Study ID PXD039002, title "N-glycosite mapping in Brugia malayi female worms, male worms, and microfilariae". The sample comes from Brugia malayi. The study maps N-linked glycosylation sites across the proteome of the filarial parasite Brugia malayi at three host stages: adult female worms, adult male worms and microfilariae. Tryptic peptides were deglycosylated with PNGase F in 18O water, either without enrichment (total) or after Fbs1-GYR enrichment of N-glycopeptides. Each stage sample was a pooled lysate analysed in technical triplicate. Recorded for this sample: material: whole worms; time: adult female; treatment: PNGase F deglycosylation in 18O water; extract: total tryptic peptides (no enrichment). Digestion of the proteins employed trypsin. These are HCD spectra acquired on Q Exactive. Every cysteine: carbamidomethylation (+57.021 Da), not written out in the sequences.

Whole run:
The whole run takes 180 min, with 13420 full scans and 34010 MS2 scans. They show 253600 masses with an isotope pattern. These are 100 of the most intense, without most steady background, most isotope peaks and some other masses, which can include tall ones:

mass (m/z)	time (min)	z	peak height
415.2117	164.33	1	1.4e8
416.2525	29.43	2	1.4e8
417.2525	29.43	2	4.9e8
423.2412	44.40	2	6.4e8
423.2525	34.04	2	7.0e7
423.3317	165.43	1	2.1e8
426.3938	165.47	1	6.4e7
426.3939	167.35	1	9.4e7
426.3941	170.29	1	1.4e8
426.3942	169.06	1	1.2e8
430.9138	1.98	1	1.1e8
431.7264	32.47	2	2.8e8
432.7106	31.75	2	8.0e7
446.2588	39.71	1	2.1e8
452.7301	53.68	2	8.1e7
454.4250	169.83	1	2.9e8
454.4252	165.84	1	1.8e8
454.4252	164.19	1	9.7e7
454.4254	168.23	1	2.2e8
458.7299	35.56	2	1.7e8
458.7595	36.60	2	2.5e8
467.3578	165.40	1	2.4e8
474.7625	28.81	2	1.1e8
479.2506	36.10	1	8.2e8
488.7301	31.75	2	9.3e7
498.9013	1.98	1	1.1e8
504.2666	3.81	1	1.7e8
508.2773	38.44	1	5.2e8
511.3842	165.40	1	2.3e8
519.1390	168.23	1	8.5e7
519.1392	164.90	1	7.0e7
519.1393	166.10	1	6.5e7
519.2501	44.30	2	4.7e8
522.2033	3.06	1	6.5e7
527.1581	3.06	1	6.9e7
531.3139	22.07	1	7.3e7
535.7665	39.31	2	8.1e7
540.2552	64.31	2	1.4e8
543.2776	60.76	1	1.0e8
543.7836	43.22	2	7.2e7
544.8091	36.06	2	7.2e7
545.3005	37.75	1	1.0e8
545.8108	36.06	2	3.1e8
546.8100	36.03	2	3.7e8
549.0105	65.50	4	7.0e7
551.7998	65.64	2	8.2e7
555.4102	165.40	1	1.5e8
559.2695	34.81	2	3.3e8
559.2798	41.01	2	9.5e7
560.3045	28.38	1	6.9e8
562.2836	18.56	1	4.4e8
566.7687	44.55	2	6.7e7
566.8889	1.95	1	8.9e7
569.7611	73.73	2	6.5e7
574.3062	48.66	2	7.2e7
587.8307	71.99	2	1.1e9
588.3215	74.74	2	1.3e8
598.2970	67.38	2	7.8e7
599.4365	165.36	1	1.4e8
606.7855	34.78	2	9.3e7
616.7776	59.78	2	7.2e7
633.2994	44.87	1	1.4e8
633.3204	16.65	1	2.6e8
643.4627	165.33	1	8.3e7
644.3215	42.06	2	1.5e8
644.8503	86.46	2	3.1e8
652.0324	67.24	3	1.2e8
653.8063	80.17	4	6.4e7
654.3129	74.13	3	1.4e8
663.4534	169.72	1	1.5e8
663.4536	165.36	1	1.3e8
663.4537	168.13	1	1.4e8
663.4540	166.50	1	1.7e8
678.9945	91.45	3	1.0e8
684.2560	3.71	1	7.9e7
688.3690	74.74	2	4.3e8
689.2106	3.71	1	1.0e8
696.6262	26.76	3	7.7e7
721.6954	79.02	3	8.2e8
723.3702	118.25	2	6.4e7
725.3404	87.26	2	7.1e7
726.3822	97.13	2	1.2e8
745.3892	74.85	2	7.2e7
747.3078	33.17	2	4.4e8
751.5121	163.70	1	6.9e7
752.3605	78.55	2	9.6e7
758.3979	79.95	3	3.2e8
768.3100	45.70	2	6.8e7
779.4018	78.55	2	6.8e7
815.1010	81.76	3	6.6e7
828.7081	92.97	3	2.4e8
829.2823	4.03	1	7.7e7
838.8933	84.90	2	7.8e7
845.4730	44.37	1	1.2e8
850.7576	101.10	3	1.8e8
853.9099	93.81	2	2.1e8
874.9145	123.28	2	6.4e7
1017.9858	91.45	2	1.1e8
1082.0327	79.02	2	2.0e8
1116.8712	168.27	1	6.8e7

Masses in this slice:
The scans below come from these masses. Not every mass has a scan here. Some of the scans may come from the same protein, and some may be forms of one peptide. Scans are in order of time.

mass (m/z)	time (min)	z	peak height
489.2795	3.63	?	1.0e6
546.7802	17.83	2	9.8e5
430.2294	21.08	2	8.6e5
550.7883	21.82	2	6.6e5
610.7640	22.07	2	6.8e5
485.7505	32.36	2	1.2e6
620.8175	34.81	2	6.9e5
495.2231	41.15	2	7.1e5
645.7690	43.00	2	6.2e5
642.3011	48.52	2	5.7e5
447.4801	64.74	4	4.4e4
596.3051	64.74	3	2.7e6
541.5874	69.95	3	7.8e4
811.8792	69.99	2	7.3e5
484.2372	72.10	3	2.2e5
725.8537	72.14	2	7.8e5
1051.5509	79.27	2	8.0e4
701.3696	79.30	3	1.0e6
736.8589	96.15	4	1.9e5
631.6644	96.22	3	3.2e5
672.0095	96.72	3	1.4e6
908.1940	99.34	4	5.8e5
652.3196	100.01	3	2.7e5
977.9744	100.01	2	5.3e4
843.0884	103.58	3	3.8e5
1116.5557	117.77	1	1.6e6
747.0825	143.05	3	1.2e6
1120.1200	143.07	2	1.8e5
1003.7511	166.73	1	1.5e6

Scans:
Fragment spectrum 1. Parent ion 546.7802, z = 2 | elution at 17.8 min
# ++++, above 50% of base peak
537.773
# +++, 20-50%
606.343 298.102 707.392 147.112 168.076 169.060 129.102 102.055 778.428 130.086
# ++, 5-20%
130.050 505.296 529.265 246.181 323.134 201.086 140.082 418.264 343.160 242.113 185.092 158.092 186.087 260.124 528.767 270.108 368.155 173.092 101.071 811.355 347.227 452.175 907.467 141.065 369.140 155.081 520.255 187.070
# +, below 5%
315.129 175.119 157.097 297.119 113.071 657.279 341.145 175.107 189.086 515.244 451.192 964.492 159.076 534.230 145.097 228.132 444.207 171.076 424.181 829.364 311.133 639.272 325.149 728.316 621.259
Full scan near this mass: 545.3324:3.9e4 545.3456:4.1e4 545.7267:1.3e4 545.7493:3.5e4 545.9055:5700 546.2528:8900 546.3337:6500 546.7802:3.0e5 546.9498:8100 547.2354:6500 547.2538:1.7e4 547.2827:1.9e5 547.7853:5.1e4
Rank 1: QGEATTSATVK
Match probability: 99%
Ions assigned: 101.071 (a1); 102.055 (imm E); 129.102 (y1-H2O); 130.086 (y1-NH3); 141.065 (int SA-H2O); 145.097 (int AT-CO); 147.112 (y1); 155.081 (int AT-H2O); 158.092 (a2); 159.076 (int SA); 168.076 (b2-H2O); 169.060 (b2-NH3); 171.076 (int TS-H2O); 173.092 (int AT); 186.087 (b2); 187.070 (int GE); 189.086 (int TS); 201.086 (int EA); 242.113 (int TSA-H2O); 246.181 (y2); 260.124 (int TSA); 297.119 (b3-H2O); 298.102 (b3-NH3); 315.129 (b3); 347.227 (y3); 368.155 (b4-H2O); 369.140 (b4-NH3); 418.264 (y4); 505.296 (y5); 537.773 (p-H2O^2); 606.343 (y6); 657.279 (b7-H2O); 707.392 (y7); 728.316 (b8-H2O); 778.428 (y8); 829.364 (b9-H2O); 907.467 (y9); 964.492 (y10)

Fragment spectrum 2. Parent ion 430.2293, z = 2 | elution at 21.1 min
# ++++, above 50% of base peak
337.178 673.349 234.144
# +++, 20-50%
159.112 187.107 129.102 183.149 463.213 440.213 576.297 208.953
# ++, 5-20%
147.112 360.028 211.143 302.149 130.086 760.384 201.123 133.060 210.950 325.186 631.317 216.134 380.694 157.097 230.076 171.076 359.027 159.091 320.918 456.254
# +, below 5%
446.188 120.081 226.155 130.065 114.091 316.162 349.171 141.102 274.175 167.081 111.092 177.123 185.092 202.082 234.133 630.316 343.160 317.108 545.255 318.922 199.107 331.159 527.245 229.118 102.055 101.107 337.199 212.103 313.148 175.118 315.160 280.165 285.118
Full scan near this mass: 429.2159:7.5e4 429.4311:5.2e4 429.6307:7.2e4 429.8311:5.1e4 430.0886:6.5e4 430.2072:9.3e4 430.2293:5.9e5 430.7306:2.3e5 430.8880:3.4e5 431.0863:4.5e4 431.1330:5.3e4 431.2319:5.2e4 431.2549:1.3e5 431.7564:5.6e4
Rank 1: VSPINDSK
Match probability: 99%
Ions assigned: 101.107 (imm K); 129.102 (y1-H2O); 130.086 (y1-NH3); 147.112 (y1); 157.097 (int SP-CO); 159.112 (a2); 167.081 (int SP-H2O); 183.149 (int PI-CO); 185.092 (int SP); 187.107 (b2); 202.082 (int ND-CO); 211.143 (int PI); 216.134 (y2-H2O); 230.076 (int ND); 234.144 (y2); 317.108 (int NDS); 325.186 (int PIN); 331.159 (y3-H2O); 337.178 (y6^2); 343.160 (int IND); 349.171 (y3); 380.694 (y7^2); 440.213 (int PIND); 446.188 (y4-NH3); 463.213 (y4); 527.245 (int PINDS); 576.297 (y5); 673.349 (y6); 760.384 (y7)

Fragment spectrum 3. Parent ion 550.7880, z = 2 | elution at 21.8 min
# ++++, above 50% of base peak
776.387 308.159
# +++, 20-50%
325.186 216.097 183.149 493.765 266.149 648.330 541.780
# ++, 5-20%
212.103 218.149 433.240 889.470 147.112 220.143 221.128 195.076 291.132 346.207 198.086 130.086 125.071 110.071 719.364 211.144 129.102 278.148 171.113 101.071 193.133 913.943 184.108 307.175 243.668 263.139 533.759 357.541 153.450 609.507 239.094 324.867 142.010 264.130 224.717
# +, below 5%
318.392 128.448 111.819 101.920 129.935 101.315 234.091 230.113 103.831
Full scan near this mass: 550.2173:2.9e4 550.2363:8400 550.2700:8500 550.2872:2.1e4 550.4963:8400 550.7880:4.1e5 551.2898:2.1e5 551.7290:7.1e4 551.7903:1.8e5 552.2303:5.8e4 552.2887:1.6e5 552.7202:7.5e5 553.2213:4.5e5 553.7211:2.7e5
Rank 1: NPLGASQSQAK
Match probability: 99%
Ions assigned: 101.071 (imm Q); 129.102 (y1-H2O); 130.086 (y1-NH3); 147.112 (y1); 171.113 (int LG); 183.149 (int PL-CO); 184.108 (a2); 195.076 (b2-NH3); 198.086 (int SQ-H2O); 211.144 (int PL); 212.103 (b2); 216.097 (int SQ); 218.149 (y2); 307.175 (b3-H2O); 308.159 (b3-NH3); 325.186 (b3); 346.207 (y3); 433.240 (y4); 493.765 (y10^2); 541.780 (p-H2O^2); 648.330 (y6); 719.364 (y7); 776.387 (y8); 889.470 (y9)

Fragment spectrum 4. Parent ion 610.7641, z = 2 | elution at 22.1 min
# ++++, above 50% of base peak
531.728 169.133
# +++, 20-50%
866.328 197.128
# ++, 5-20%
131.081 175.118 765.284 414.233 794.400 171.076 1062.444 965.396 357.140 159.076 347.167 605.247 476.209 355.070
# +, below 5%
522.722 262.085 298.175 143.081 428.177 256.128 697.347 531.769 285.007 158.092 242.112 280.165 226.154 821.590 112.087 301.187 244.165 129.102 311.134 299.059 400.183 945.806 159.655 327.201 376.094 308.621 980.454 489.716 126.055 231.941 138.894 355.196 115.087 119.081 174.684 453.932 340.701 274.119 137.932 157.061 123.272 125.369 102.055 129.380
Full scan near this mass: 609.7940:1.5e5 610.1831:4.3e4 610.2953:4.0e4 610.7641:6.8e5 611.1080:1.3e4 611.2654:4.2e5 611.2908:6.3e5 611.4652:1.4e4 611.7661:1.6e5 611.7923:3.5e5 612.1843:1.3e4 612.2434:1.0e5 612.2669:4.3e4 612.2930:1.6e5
Rank 1: SAPVTCEEGDR
Match probability: 99%
Ions assigned: 102.055 (imm E); 112.087 (imm R-NH3); 131.081 (a2); 158.092 (y1-NH3); 159.076 (b2); 169.133 (int PV-CO); 175.118 (y1); 197.128 (int PV); 256.128 (b3); 262.085 (int TC); 280.165 (int PVT-H2O); 298.175 (int PVT); 327.201 (a4); 347.167 (y3); 355.196 (b4); 476.209 (y4); 522.722 (y9-H2O^2); 531.728 (y9^2); 605.247 (y5); 765.284 (y6); 866.328 (y7); 965.396 (y8); 1062.444 (y9)

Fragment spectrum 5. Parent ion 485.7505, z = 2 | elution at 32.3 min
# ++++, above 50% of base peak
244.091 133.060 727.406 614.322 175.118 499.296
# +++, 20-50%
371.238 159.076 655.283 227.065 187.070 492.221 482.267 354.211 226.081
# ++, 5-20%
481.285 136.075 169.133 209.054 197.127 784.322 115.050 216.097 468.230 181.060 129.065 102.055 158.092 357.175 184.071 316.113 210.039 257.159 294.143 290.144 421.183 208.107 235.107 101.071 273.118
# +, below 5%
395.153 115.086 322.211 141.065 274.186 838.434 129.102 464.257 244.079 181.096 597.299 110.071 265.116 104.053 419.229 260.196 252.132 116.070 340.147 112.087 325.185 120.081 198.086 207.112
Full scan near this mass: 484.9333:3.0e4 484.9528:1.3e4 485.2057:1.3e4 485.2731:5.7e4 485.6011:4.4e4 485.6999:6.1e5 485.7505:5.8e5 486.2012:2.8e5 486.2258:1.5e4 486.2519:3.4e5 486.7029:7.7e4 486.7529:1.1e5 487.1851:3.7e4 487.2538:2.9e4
Rank 1: DQLDQPVR
Match probability: 99%
Ions assigned: 101.071 (imm Q); 112.087 (imm R-NH3); 158.092 (y1-NH3); 169.133 (int PV-CO); 175.118 (y1); 197.127 (int PV); 216.097 (a2); 226.081 (b2-H2O); 227.065 (b2-NH3); 244.091 (b2); 257.159 (y2-NH3); 274.186 (y2); 325.185 (int QPV); 340.147 (b3-NH3); 354.211 (y3-NH3); 357.175 (b3); 371.238 (y3); 419.229 (y7-H2O^2); 481.285 (y4-H2O); 482.267 (y4-NH3); 499.296 (y4); 597.299 (y5-NH3); 614.322 (y5); 727.406 (y6); 838.434 (y7-NH3)
Further peaks fit a co-eluting peptide: DAEYAMDR (2+), giving 187.070 (b2); 290.144 (y2); 316.113 (b3); 421.183 (y3); 492.221 (y4); 655.283 (y5); 784.322 (y6)

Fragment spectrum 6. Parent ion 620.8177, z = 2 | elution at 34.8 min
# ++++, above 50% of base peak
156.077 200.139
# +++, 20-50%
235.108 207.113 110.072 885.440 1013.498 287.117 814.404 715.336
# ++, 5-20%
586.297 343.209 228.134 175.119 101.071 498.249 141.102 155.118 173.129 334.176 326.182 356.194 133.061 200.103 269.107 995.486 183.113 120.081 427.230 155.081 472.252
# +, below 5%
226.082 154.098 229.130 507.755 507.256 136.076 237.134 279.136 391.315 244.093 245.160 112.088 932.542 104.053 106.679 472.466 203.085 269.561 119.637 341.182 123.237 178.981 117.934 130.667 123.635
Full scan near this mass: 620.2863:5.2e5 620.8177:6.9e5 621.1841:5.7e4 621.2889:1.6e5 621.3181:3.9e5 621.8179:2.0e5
Rank 1: NIQAVENEPAR
Match probability: 99%
Ions assigned: 101.071 (imm Q); 112.088 (imm R-NH3); 175.119 (y1); 200.103 (int QA); 200.139 (a2); 226.082 (int EN-H2O); 228.134 (b2); 229.130 (y2-NH3); 244.093 (int EN); 326.182 (y3-NH3); 343.209 (y3); 356.194 (b3); 427.230 (b4); 472.252 (y4); 498.249 (y9-H2O^2); 507.256 (y9^2); 507.755 (y9^2 M+1); 586.297 (y5); 715.336 (y6); 814.404 (y7); 885.440 (y8); 995.486 (b9); 1013.498 (y9)

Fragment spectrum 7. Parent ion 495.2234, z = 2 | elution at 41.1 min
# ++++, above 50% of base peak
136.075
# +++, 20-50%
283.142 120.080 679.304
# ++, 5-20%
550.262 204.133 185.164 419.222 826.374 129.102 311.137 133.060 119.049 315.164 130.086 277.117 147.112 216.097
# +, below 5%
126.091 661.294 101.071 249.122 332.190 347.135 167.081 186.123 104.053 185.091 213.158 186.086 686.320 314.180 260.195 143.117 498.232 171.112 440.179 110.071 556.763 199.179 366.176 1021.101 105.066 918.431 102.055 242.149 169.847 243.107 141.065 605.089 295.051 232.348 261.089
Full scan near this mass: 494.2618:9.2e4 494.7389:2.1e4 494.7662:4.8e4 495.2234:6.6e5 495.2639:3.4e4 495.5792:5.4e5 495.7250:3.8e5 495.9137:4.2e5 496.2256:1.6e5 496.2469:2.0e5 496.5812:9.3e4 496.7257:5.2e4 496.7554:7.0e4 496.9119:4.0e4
Rank 1: YFEMSQGK
Match probability: 99%
Ions assigned: 101.071 (imm Q); 102.055 (imm E); 104.053 (imm M); 120.080 (imm F); 129.102 (y1-H2O); 130.086 (y1-NH3); 136.075 (imm Y); 147.112 (y1); 186.086 (int QG); 186.123 (y2-H2O); 204.133 (y2); 216.097 (int SQ); 249.122 (int FE-CO); 261.089 (int EM); 277.117 (int FE); 283.142 (a2); 311.137 (b2); 314.180 (y3-H2O); 315.164 (y3-NH3); 332.190 (y3); 347.135 (int MSQ); 419.222 (y4); 440.179 (b3); 550.262 (y5); 661.294 (y6-H2O); 679.304 (y6); 826.374 (y7)

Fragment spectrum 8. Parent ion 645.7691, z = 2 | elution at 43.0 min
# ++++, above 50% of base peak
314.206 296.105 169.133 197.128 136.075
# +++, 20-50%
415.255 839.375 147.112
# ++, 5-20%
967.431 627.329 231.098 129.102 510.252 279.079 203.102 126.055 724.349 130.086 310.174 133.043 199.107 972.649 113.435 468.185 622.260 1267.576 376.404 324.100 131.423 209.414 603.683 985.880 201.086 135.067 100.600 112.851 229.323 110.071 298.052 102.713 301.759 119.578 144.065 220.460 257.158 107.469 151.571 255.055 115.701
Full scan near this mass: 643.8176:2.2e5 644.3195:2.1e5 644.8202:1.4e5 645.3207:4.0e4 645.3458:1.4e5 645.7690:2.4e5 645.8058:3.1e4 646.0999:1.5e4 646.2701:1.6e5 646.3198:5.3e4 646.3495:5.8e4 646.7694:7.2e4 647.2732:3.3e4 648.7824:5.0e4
Rank 1: CYQDDVAEYK
Match probability: 99%
Ions assigned: 129.102 (y1-H2O); 130.086 (y1-NH3); 133.043 (a1); 136.075 (imm Y); 147.112 (y1); 296.105 (a2); 310.174 (y2); 324.100 (b2); 510.252 (y4); 724.349 (y6); 839.375 (y7); 967.431 (y8)

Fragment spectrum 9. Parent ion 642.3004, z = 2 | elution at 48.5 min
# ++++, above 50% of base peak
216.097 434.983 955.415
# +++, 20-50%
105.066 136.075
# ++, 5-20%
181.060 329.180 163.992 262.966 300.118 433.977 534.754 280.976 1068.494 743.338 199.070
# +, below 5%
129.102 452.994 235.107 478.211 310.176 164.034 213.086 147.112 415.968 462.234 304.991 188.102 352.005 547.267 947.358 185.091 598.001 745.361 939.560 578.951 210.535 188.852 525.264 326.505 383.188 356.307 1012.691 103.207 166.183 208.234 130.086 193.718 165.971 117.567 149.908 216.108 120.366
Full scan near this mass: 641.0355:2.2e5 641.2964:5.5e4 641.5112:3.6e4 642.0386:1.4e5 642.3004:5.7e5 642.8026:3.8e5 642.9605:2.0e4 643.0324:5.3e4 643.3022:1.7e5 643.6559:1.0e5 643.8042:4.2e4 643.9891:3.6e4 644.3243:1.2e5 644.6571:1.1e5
Rank 1: SQLPDSMSGAYK
Match probability: 99%
Ions assigned: 129.102 (y1-H2O); 130.086 (y1-NH3); 136.075 (imm Y); 147.112 (y1); 185.091 (int PD-CO); 188.102 (a2); 199.070 (b2-NH3); 213.086 (int PD); 216.097 (b2); 235.107 (int AY); 300.118 (int PDS); 310.176 (y2); 329.180 (b3); 478.211 (y9^2); 525.264 (y5); 534.754 (y10^2); 743.338 (y7); 955.415 (y9); 1068.494 (y10)

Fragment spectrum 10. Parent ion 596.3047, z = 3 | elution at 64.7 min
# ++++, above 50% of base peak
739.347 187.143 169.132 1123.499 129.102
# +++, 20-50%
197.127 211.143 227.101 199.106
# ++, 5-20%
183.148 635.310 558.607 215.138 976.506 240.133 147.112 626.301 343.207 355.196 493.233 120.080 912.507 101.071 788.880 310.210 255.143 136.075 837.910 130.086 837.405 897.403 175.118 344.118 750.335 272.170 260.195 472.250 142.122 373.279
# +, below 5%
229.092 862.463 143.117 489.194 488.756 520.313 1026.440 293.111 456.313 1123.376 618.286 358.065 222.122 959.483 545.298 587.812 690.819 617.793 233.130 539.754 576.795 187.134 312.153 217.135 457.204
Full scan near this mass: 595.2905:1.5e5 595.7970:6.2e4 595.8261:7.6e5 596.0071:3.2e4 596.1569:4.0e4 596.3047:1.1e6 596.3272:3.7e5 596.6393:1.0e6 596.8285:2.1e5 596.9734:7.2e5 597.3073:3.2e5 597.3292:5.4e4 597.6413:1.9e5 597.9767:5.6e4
Rank 1: IPVPEKPEFDYEAPR
Match probability: 99%
Ions assigned: 120.080 (imm F); 136.075 (imm Y); 169.132 (int PV-CO); 175.118 (y1); 183.148 (a2); 197.127 (int PV); 199.106 (int PE-CO); 211.143 (b2); 227.101 (int PE); 255.143 (y2-NH3); 272.170 (y2); 293.111 (int YE); 310.210 (b3); 343.207 (y3); 355.196 (int PEK); 472.250 (y4); 489.194 (int PEFD); 493.233 (y12^3); 558.607 (y14^3); 576.795 (b10^2); 618.286 (y5-NH3); 626.301 (y10^2); 635.310 (y5); 690.819 (y11^2); 739.347 (y12^2); 750.335 (y6); 788.880 (y13^2); 837.405 (y14^2); 837.910 (y14^2 M+1); 897.403 (y7); 1026.440 (y8); 1123.499 (y9)
Further peaks fit a co-eluting peptide: TLNNDIM(ox)LIK (2+), giving 147.112 (y1); 215.138 (b2); 260.195 (y2); 373.279 (y3); 520.313 (y4); 862.463 (y7); 976.506 (y8)

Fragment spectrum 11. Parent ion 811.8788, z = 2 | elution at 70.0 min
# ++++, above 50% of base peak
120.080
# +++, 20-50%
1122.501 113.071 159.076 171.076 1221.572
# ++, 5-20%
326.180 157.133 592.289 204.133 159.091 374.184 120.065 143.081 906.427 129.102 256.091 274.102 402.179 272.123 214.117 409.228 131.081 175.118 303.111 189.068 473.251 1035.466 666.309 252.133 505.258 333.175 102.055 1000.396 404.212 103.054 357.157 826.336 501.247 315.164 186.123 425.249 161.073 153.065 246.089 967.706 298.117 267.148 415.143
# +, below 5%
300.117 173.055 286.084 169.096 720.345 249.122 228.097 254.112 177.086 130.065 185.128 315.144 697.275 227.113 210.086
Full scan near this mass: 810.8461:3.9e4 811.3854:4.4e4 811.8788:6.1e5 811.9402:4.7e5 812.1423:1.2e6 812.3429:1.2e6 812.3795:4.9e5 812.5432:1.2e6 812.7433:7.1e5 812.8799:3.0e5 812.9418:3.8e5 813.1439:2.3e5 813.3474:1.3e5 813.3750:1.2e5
Rank 1: GMGGVVSEWQSTAEGK
Match probability: 99%
Ions assigned: 102.055 (imm E); 129.102 (y1-H2O); 159.091 (imm W); 161.073 (a2); 186.123 (y2-H2O); 189.068 (b2); 204.133 (y2); 214.117 (int GGV); 246.089 (b3); 303.111 (b4); 315.164 (y3-H2O); 333.175 (y3); 374.184 (a5); 402.179 (b5); 404.212 (y4); 473.251 (a6); 501.247 (b6); 505.258 (y5); 592.289 (y6); 720.345 (y7); 906.427 (y8); 1035.466 (y9); 1122.501 (y10); 1221.572 (y11)

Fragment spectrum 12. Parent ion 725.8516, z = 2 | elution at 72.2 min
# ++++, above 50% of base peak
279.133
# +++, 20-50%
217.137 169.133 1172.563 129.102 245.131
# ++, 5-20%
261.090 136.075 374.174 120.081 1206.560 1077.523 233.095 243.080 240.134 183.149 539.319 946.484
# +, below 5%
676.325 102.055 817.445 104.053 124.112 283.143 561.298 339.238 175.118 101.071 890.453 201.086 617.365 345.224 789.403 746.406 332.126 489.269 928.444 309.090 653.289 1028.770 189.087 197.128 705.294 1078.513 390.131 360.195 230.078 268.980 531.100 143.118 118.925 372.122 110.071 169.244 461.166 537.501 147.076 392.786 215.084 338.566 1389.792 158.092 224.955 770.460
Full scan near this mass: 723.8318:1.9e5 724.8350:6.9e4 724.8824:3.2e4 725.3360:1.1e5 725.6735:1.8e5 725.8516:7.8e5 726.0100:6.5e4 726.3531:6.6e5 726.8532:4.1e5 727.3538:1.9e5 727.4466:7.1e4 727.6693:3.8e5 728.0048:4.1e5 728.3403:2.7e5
Rank 1: IMEMEAEKPIPY
Match probability: 99%
Ions assigned: 102.055 (imm E); 104.053 (imm M); 136.075 (imm Y); 201.086 (int EA); 217.137 (a2); 233.095 (int ME-CO); 243.080 (int ME-H2O); 245.131 (b2); 261.090 (int ME); 279.133 (y2); 332.126 (int MEA); 339.238 (int KPI); 372.122 (int EME-H2O); 374.174 (b3); 390.131 (int EME); 461.166 (int EMEA); 489.269 (y4); 617.365 (y5); 705.294 (b6); 746.406 (y6); 817.445 (y7); 946.484 (y8); 1077.523 (y9); 1172.563 (b10); 1206.560 (y10)

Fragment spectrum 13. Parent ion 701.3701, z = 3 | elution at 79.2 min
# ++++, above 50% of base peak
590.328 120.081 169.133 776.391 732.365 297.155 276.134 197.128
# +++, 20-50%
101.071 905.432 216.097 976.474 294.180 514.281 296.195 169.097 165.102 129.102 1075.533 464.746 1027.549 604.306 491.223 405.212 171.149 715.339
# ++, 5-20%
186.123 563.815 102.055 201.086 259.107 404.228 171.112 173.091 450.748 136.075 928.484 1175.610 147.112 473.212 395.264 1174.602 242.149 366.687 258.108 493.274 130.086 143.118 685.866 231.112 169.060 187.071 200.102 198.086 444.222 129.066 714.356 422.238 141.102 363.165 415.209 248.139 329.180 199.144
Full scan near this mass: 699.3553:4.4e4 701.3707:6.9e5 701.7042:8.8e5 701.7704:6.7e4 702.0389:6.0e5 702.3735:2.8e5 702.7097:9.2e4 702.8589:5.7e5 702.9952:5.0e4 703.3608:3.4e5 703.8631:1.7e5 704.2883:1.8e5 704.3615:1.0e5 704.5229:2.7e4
Rank 1: FQSQIQPVVVAEGEPAQFK
Match probability: 99%
Ions assigned: 101.071 (imm Q); 102.055 (imm E); 120.081 (imm F); 129.102 (y1-H2O); 130.086 (y1-NH3); 141.102 (int PA-CO); 143.118 (int VA-CO); 147.112 (y1); 169.060 (int EG-H2O); 169.097 (int PA); 169.133 (int PV-CO); 171.112 (int VA); 171.149 (int VV-CO); 173.091 (int AE-CO); 187.071 (int EG); 197.128 (int PV); 198.086 (int QS-H2O); 199.144 (int VV); 200.102 (int AQ); 201.086 (int AE); 216.097 (int QS); 242.149 (int QI); 248.139 (a2); 258.108 (int AEG); 259.107 (b2-NH3); 276.134 (b2); 294.180 (y2); 296.195 (int PVV); 297.155 (int PAQ); 329.180 (int SQI); 363.165 (b3); 395.264 (int PVVV); 404.228 (y3-H2O); 405.212 (y3-NH3); 422.238 (y3); 444.222 (int PAQF); 473.212 (b4-H2O); 491.223 (b4); 493.274 (y4); 590.328 (y5); 604.306 (b5); 685.866 (y13^2); 714.356 (b6-H2O); 715.339 (b6-NH3); 732.365 (b6); 776.391 (y7); 905.432 (y8); 928.484 (b8); 976.474 (y9); 1027.549 (b9); 1075.533 (y10); 1174.602 (y11); 1175.610 (y11 M+1)

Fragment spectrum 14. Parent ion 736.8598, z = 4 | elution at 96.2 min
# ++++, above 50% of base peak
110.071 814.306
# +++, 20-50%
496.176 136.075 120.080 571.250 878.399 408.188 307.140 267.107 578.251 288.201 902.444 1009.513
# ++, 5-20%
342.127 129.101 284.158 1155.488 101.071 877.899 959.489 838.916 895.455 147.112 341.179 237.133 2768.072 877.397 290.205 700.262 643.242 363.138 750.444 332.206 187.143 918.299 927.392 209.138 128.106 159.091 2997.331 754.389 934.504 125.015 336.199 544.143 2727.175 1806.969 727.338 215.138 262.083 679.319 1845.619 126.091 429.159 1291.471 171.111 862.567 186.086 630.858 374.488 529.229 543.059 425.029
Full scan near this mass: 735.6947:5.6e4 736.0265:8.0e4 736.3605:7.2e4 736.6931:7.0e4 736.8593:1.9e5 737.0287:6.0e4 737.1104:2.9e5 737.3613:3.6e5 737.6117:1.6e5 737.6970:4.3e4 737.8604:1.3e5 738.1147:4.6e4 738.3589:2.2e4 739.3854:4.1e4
Rank 1: HENDFGNITLTVVHVLPEDSGVYTCK
Match probability: 99%
Ions assigned: 110.071 (imm H); 120.080 (imm F); 129.101 (y1-H2O); 136.075 (imm Y); 147.112 (y1); 187.143 (int IT-CO); 209.138 (int VH-CO); 215.138 (int IT); 237.133 (int VH); 262.083 (int TC); 267.107 (b2); 307.140 (y2); 336.199 (int VVH); 342.127 (int PED); 363.138 (b3-H2O); 408.188 (y3); 429.159 (int PEDS); 496.176 (b4); 571.250 (y4); 578.251 (y10^2); 643.242 (b5); 700.262 (b6); 727.338 (y6); 814.306 (b7); 838.916 (b15^2); 895.455 (b16^2); 902.444 (y16^2); 927.392 (b8); 1009.513 (y18^2); 1155.488 (y10)

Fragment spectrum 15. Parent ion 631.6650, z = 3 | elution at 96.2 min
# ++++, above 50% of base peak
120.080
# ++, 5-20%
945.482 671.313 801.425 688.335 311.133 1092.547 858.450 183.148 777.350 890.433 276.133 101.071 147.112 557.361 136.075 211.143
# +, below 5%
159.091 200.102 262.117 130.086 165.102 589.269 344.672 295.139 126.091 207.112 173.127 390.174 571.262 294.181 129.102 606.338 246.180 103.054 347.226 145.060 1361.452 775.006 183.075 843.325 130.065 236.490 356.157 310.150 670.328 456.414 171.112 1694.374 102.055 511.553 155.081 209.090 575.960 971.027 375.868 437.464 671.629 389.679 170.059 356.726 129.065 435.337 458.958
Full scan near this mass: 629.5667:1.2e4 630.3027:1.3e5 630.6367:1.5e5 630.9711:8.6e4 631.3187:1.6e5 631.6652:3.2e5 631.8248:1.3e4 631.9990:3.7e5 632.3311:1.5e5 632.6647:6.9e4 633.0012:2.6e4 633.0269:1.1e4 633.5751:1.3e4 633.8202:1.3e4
Rank 1: QAQFNVLFSGDEPLTVK
Match probability: 99%
Ions assigned: 101.071 (a1); 102.055 (imm E); 120.080 (imm F); 129.102 (y1-H2O); 130.086 (y1-NH3); 145.060 (int SG); 147.112 (y1); 183.075 (b2-NH3); 183.148 (int PL-CO); 200.102 (b2); 211.143 (int PL); 246.180 (y2); 262.117 (int FN); 276.133 (int QF); 310.150 (b3-H2O); 311.133 (b3-NH3); 347.226 (y3); 390.174 (int QFN); 557.361 (y5); 571.262 (b5-H2O); 589.269 (b5); 670.328 (b6-H2O); 671.313 (b6-NH3); 688.335 (b6); 801.425 (b7); 858.450 (y8); 945.482 (y9); 1092.547 (b10)

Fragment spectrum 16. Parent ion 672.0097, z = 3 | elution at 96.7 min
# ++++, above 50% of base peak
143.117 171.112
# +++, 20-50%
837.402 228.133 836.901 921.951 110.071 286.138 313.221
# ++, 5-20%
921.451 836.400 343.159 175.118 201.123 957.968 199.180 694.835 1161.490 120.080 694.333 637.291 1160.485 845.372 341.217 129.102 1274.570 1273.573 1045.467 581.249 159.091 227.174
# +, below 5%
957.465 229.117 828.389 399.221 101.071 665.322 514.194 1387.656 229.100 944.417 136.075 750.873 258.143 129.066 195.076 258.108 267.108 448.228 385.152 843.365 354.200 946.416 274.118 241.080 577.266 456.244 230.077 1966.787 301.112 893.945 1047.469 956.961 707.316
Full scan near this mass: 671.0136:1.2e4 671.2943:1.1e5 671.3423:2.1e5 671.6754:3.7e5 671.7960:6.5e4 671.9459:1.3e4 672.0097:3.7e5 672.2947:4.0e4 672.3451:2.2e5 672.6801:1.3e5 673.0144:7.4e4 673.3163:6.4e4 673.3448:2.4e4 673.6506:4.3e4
Rank 1: VAGIGDILLDTTHEESWR with an M+2 precursor
Match probability: 99%
Ions assigned: 101.071 (int AG-CO); 110.071 (imm H); 129.066 (int AG); 143.117 (a2); 159.091 (imm W); 171.112 (b2); 175.118 (y1); 199.180 (int IL-CO); 201.123 (int DI-CO); 227.174 (int IL); 228.133 (b3); 229.117 (int DI); 267.108 (int HE); 274.118 (int SW); 286.138 (int IGD); 313.221 (a4); 341.217 (b4); 343.159 (int GIGD); 399.221 (int IGDI); 448.228 (y3); 577.266 (y4); 637.291 (y10^2); 836.400 (y14^2); 836.901 (y14^2 M+1); 837.402 (y14^2 M+2); 843.365 (y6); 921.451 (y16^2); 921.951 (y16^2 M+1); 944.417 (y7); 956.961 (y17^2); 957.465 (y17^2 M+1); 957.968 (y17^2 M+2); 1045.467 (y8); 1160.485 (y9); 1161.490 (y9 M+1); 1273.573 (y10); 1274.570 (y10 M+1)

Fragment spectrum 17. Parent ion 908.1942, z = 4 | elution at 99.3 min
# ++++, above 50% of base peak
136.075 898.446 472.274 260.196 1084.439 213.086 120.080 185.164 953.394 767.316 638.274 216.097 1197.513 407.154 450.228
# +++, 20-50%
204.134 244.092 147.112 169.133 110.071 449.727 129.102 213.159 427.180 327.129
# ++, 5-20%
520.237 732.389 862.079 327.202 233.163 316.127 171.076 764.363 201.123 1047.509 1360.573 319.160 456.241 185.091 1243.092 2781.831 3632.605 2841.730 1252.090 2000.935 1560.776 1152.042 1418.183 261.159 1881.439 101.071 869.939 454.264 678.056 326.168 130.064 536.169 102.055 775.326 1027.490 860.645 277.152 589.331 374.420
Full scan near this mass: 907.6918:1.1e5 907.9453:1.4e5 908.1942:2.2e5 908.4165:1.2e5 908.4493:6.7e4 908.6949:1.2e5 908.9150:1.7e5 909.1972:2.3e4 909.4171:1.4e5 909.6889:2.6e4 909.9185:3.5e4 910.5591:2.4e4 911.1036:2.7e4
Rank 1: FLTNIQSPGGDLYEGQPAHFEVTVEPVDDPDLK with an M+2 precursor
Match probability: 55%
Alternative assignments: FLTNIQSPGGDLYEGQ(deam)PAHFEVTVEPVDDPDLK with an M+1 precursor (5%); something unlisted (40%)
Ions assigned, assuming the first: 101.071 (imm Q); 102.055 (imm E); 110.071 (imm H); 120.080 (imm F); 129.102 (y1-H2O); 136.075 (imm Y); 147.112 (y1); 233.163 (a2); 260.196 (y2); 261.159 (b2); 326.168 (int VEP); 327.129 (int PGGD); 427.180 (int PVDD); 449.727 (y8^2); 450.228 (y8^2 M+1); 454.264 (y4-H2O); 472.274 (y4); 589.331 (b5); 898.446 (y8); 1027.490 (y9); 1243.092 (b23-NH3^2)

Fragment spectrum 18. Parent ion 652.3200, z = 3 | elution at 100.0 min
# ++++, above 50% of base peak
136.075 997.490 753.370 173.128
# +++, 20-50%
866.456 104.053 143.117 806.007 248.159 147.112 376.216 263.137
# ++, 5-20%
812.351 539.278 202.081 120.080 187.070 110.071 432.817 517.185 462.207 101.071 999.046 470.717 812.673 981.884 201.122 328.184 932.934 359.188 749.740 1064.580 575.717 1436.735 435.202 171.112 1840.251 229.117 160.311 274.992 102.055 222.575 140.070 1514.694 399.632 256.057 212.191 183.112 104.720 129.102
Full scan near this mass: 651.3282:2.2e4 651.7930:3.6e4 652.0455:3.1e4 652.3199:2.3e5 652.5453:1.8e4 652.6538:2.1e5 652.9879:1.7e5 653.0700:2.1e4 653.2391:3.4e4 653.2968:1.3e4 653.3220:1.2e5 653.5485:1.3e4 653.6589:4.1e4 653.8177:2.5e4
Rank 1: NSEGEVLASAMLDVYQTK
Match probability: 99%
Ions assigned: 101.071 (imm Q); 102.055 (imm E); 104.053 (imm M); 129.102 (y1-H2O); 136.075 (imm Y); 147.112 (y1); 187.070 (int EG); 201.122 (int EV-CO); 202.081 (b2); 229.117 (int EV); 248.159 (y2); 263.137 (int VY); 328.184 (int LDV); 359.188 (y3-NH3); 376.216 (y3); 517.185 (b5); 539.278 (y4); 753.370 (y6); 866.456 (y7); 997.490 (y8)

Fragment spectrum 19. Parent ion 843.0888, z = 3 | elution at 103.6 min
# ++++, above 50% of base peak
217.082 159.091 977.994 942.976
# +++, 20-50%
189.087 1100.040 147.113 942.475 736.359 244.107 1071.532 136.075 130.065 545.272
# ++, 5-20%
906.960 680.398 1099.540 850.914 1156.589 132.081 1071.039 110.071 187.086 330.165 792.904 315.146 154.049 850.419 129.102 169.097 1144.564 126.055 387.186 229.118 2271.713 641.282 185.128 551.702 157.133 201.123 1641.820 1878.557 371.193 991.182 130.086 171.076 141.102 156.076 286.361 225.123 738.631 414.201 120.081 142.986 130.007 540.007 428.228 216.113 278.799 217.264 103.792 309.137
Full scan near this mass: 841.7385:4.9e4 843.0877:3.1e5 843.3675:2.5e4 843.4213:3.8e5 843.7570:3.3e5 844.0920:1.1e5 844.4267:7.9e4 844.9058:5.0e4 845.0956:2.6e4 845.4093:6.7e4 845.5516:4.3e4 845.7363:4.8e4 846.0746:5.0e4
Rank 1: SELGWAALDIGGVNPDHN(deam)GVYTLK
Match probability: 95%
Ions assigned: 110.071 (imm H); 129.102 (y1-H2O); 130.086 (y1-NH3); 136.075 (imm Y); 147.113 (y1); 157.133 (int AL-CO); 159.091 (imm W); 185.128 (int AL); 189.087 (a2); 201.123 (int LD-CO); 216.113 (int GW-CO); 217.082 (b2); 229.118 (int LD); 244.107 (int GW); 315.146 (int GWA); 330.165 (b3); 371.193 (int AALD); 387.186 (b4); 428.228 (int LGWA); 680.398 (y6); 736.359 (y14^2); 792.904 (y15^2); 850.419 (y16^2); 850.914 (y16^2 M+1); 906.960 (y17^2); 942.475 (y18^2); 942.976 (y18^2 M+1); 977.994 (y19^2); 1071.039 (y20^2); 1071.532 (y20^2 M+1); 1099.540 (y21^2); 1100.040 (y21^2 M+1); 1144.564 (y10)

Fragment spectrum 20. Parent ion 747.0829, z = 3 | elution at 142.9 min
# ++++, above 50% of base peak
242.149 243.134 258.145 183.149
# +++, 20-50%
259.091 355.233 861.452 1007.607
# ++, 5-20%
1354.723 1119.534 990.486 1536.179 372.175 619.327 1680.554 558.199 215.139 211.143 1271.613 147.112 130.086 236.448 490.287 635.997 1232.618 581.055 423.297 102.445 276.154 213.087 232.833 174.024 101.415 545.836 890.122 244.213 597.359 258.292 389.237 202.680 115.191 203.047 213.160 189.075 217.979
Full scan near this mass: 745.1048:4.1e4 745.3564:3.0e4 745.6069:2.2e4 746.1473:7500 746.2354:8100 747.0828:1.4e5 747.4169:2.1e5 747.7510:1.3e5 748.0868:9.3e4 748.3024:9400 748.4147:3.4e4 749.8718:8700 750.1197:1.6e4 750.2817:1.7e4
Rank 1: IQILETPIVIEEIEETIEK
Match probability: 99%
Ions assigned: 130.086 (y1-NH3); 147.112 (y1); 183.149 (int PI-CO); 211.143 (int PI); 213.160 (int IV); 215.139 (int TI); 242.149 (b2); 243.134 (int LE); 258.145 (y2-H2O); 259.091 (int EE); 276.154 (y2); 355.233 (b3); 372.175 (int IEE); 389.237 (y3); 423.297 (int PIVI); 490.287 (y4); 597.359 (b5); 619.327 (y5); 861.452 (y7); 990.486 (y8); 1007.607 (b9); 1119.534 (y9); 1232.618 (y10)

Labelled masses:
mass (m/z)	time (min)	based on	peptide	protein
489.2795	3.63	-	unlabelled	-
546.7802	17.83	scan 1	QGEATTSATVK	Bma-ketn-1
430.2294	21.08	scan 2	VSPINDSK	Bma-ketn-1
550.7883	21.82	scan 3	NPLGASQSQAK	Bma-ketn-1
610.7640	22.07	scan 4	SAPVTCEEGDR	Bma-ketn-1
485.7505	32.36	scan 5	DQLDQPVR	Bma-ketn-1
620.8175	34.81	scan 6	NIQAVENEPAR	Bma-ketn-1
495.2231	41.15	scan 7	YFEMSQGK	Bma-ketn-1
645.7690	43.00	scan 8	CYQDDVAEYK	Bma-ketn-1
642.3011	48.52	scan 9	SQLPDSMSGAYK	Bma-ketn-1
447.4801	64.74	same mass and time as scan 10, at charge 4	IPVPEKPEFDYEAPR	Bma-ketn-1
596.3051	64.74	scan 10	IPVPEKPEFDYEAPR	Bma-ketn-1
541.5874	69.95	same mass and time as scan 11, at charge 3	GMGGVVSEWQSTAEGK	Bma-ketn-1
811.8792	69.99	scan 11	GMGGVVSEWQSTAEGK	Bma-ketn-1
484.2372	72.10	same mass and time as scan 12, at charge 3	IMEMEAEKPIPY	Bma-ketn-1
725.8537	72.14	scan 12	IMEMEAEKPIPY	Bma-ketn-1
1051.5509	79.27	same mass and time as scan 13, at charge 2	FQSQIQPVVVAEGEPAQFK	Bma-ketn-1
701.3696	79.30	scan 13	FQSQIQPVVVAEGEPAQFK	Bma-ketn-1
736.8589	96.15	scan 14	HENDFGNITLTVVHVLPEDSGVYTCK	Bma-ketn-1
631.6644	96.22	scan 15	QAQFNVLFSGDEPLTVK	Bma-ketn-1
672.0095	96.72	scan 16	VAGIGDILLDTTHEESWR with an M+2 precursor	Bma-ketn-1
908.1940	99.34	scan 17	FLTNIQSPGGDLYEGQPAHFEVTVEPVDDPDLK with an M+2 precursor (uncertain)	Bma-ketn-1, if the peptide is right
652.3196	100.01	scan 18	NSEGEVLASAMLDVYQTK	Bma-ketn-1
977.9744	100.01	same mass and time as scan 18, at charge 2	NSEGEVLASAMLDVYQTK	Bma-ketn-1
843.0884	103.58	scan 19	SELGWAALDIGGVNPDHN(deam)GVYTLK	Bma-ketn-1
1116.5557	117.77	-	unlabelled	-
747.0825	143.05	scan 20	IQILETPIVIEEIEETIEK	Bma-ketn-1
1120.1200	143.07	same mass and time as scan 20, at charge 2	IQILETPIVIEEIEETIEK	Bma-ketn-1
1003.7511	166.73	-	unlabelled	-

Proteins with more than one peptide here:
- Scans 1, 2, 3, 4, 5, 6, 7, 8, 9, 10, 11, 12, 13, 14, 15, 16, 18, 19 and 20: 19 peptides of Prion-like-, putative (Bma-ketn-1, A0A4E9FQM8). These scans cover residues 2779-2804, 2809-2819, 2839-2857, 2913-2936, 2952-2969, 3235-3246, 3397-3407, 3492-3503, 3513-3527, 3620-3635, 3650-3657, 3788-3795, 4047-4057, 4114-4131, 4483-4499, 4675-4693, 4718-4725, 4735-4744 and 4881-4891 of its 4897 residues. Scan 17 may belong here too.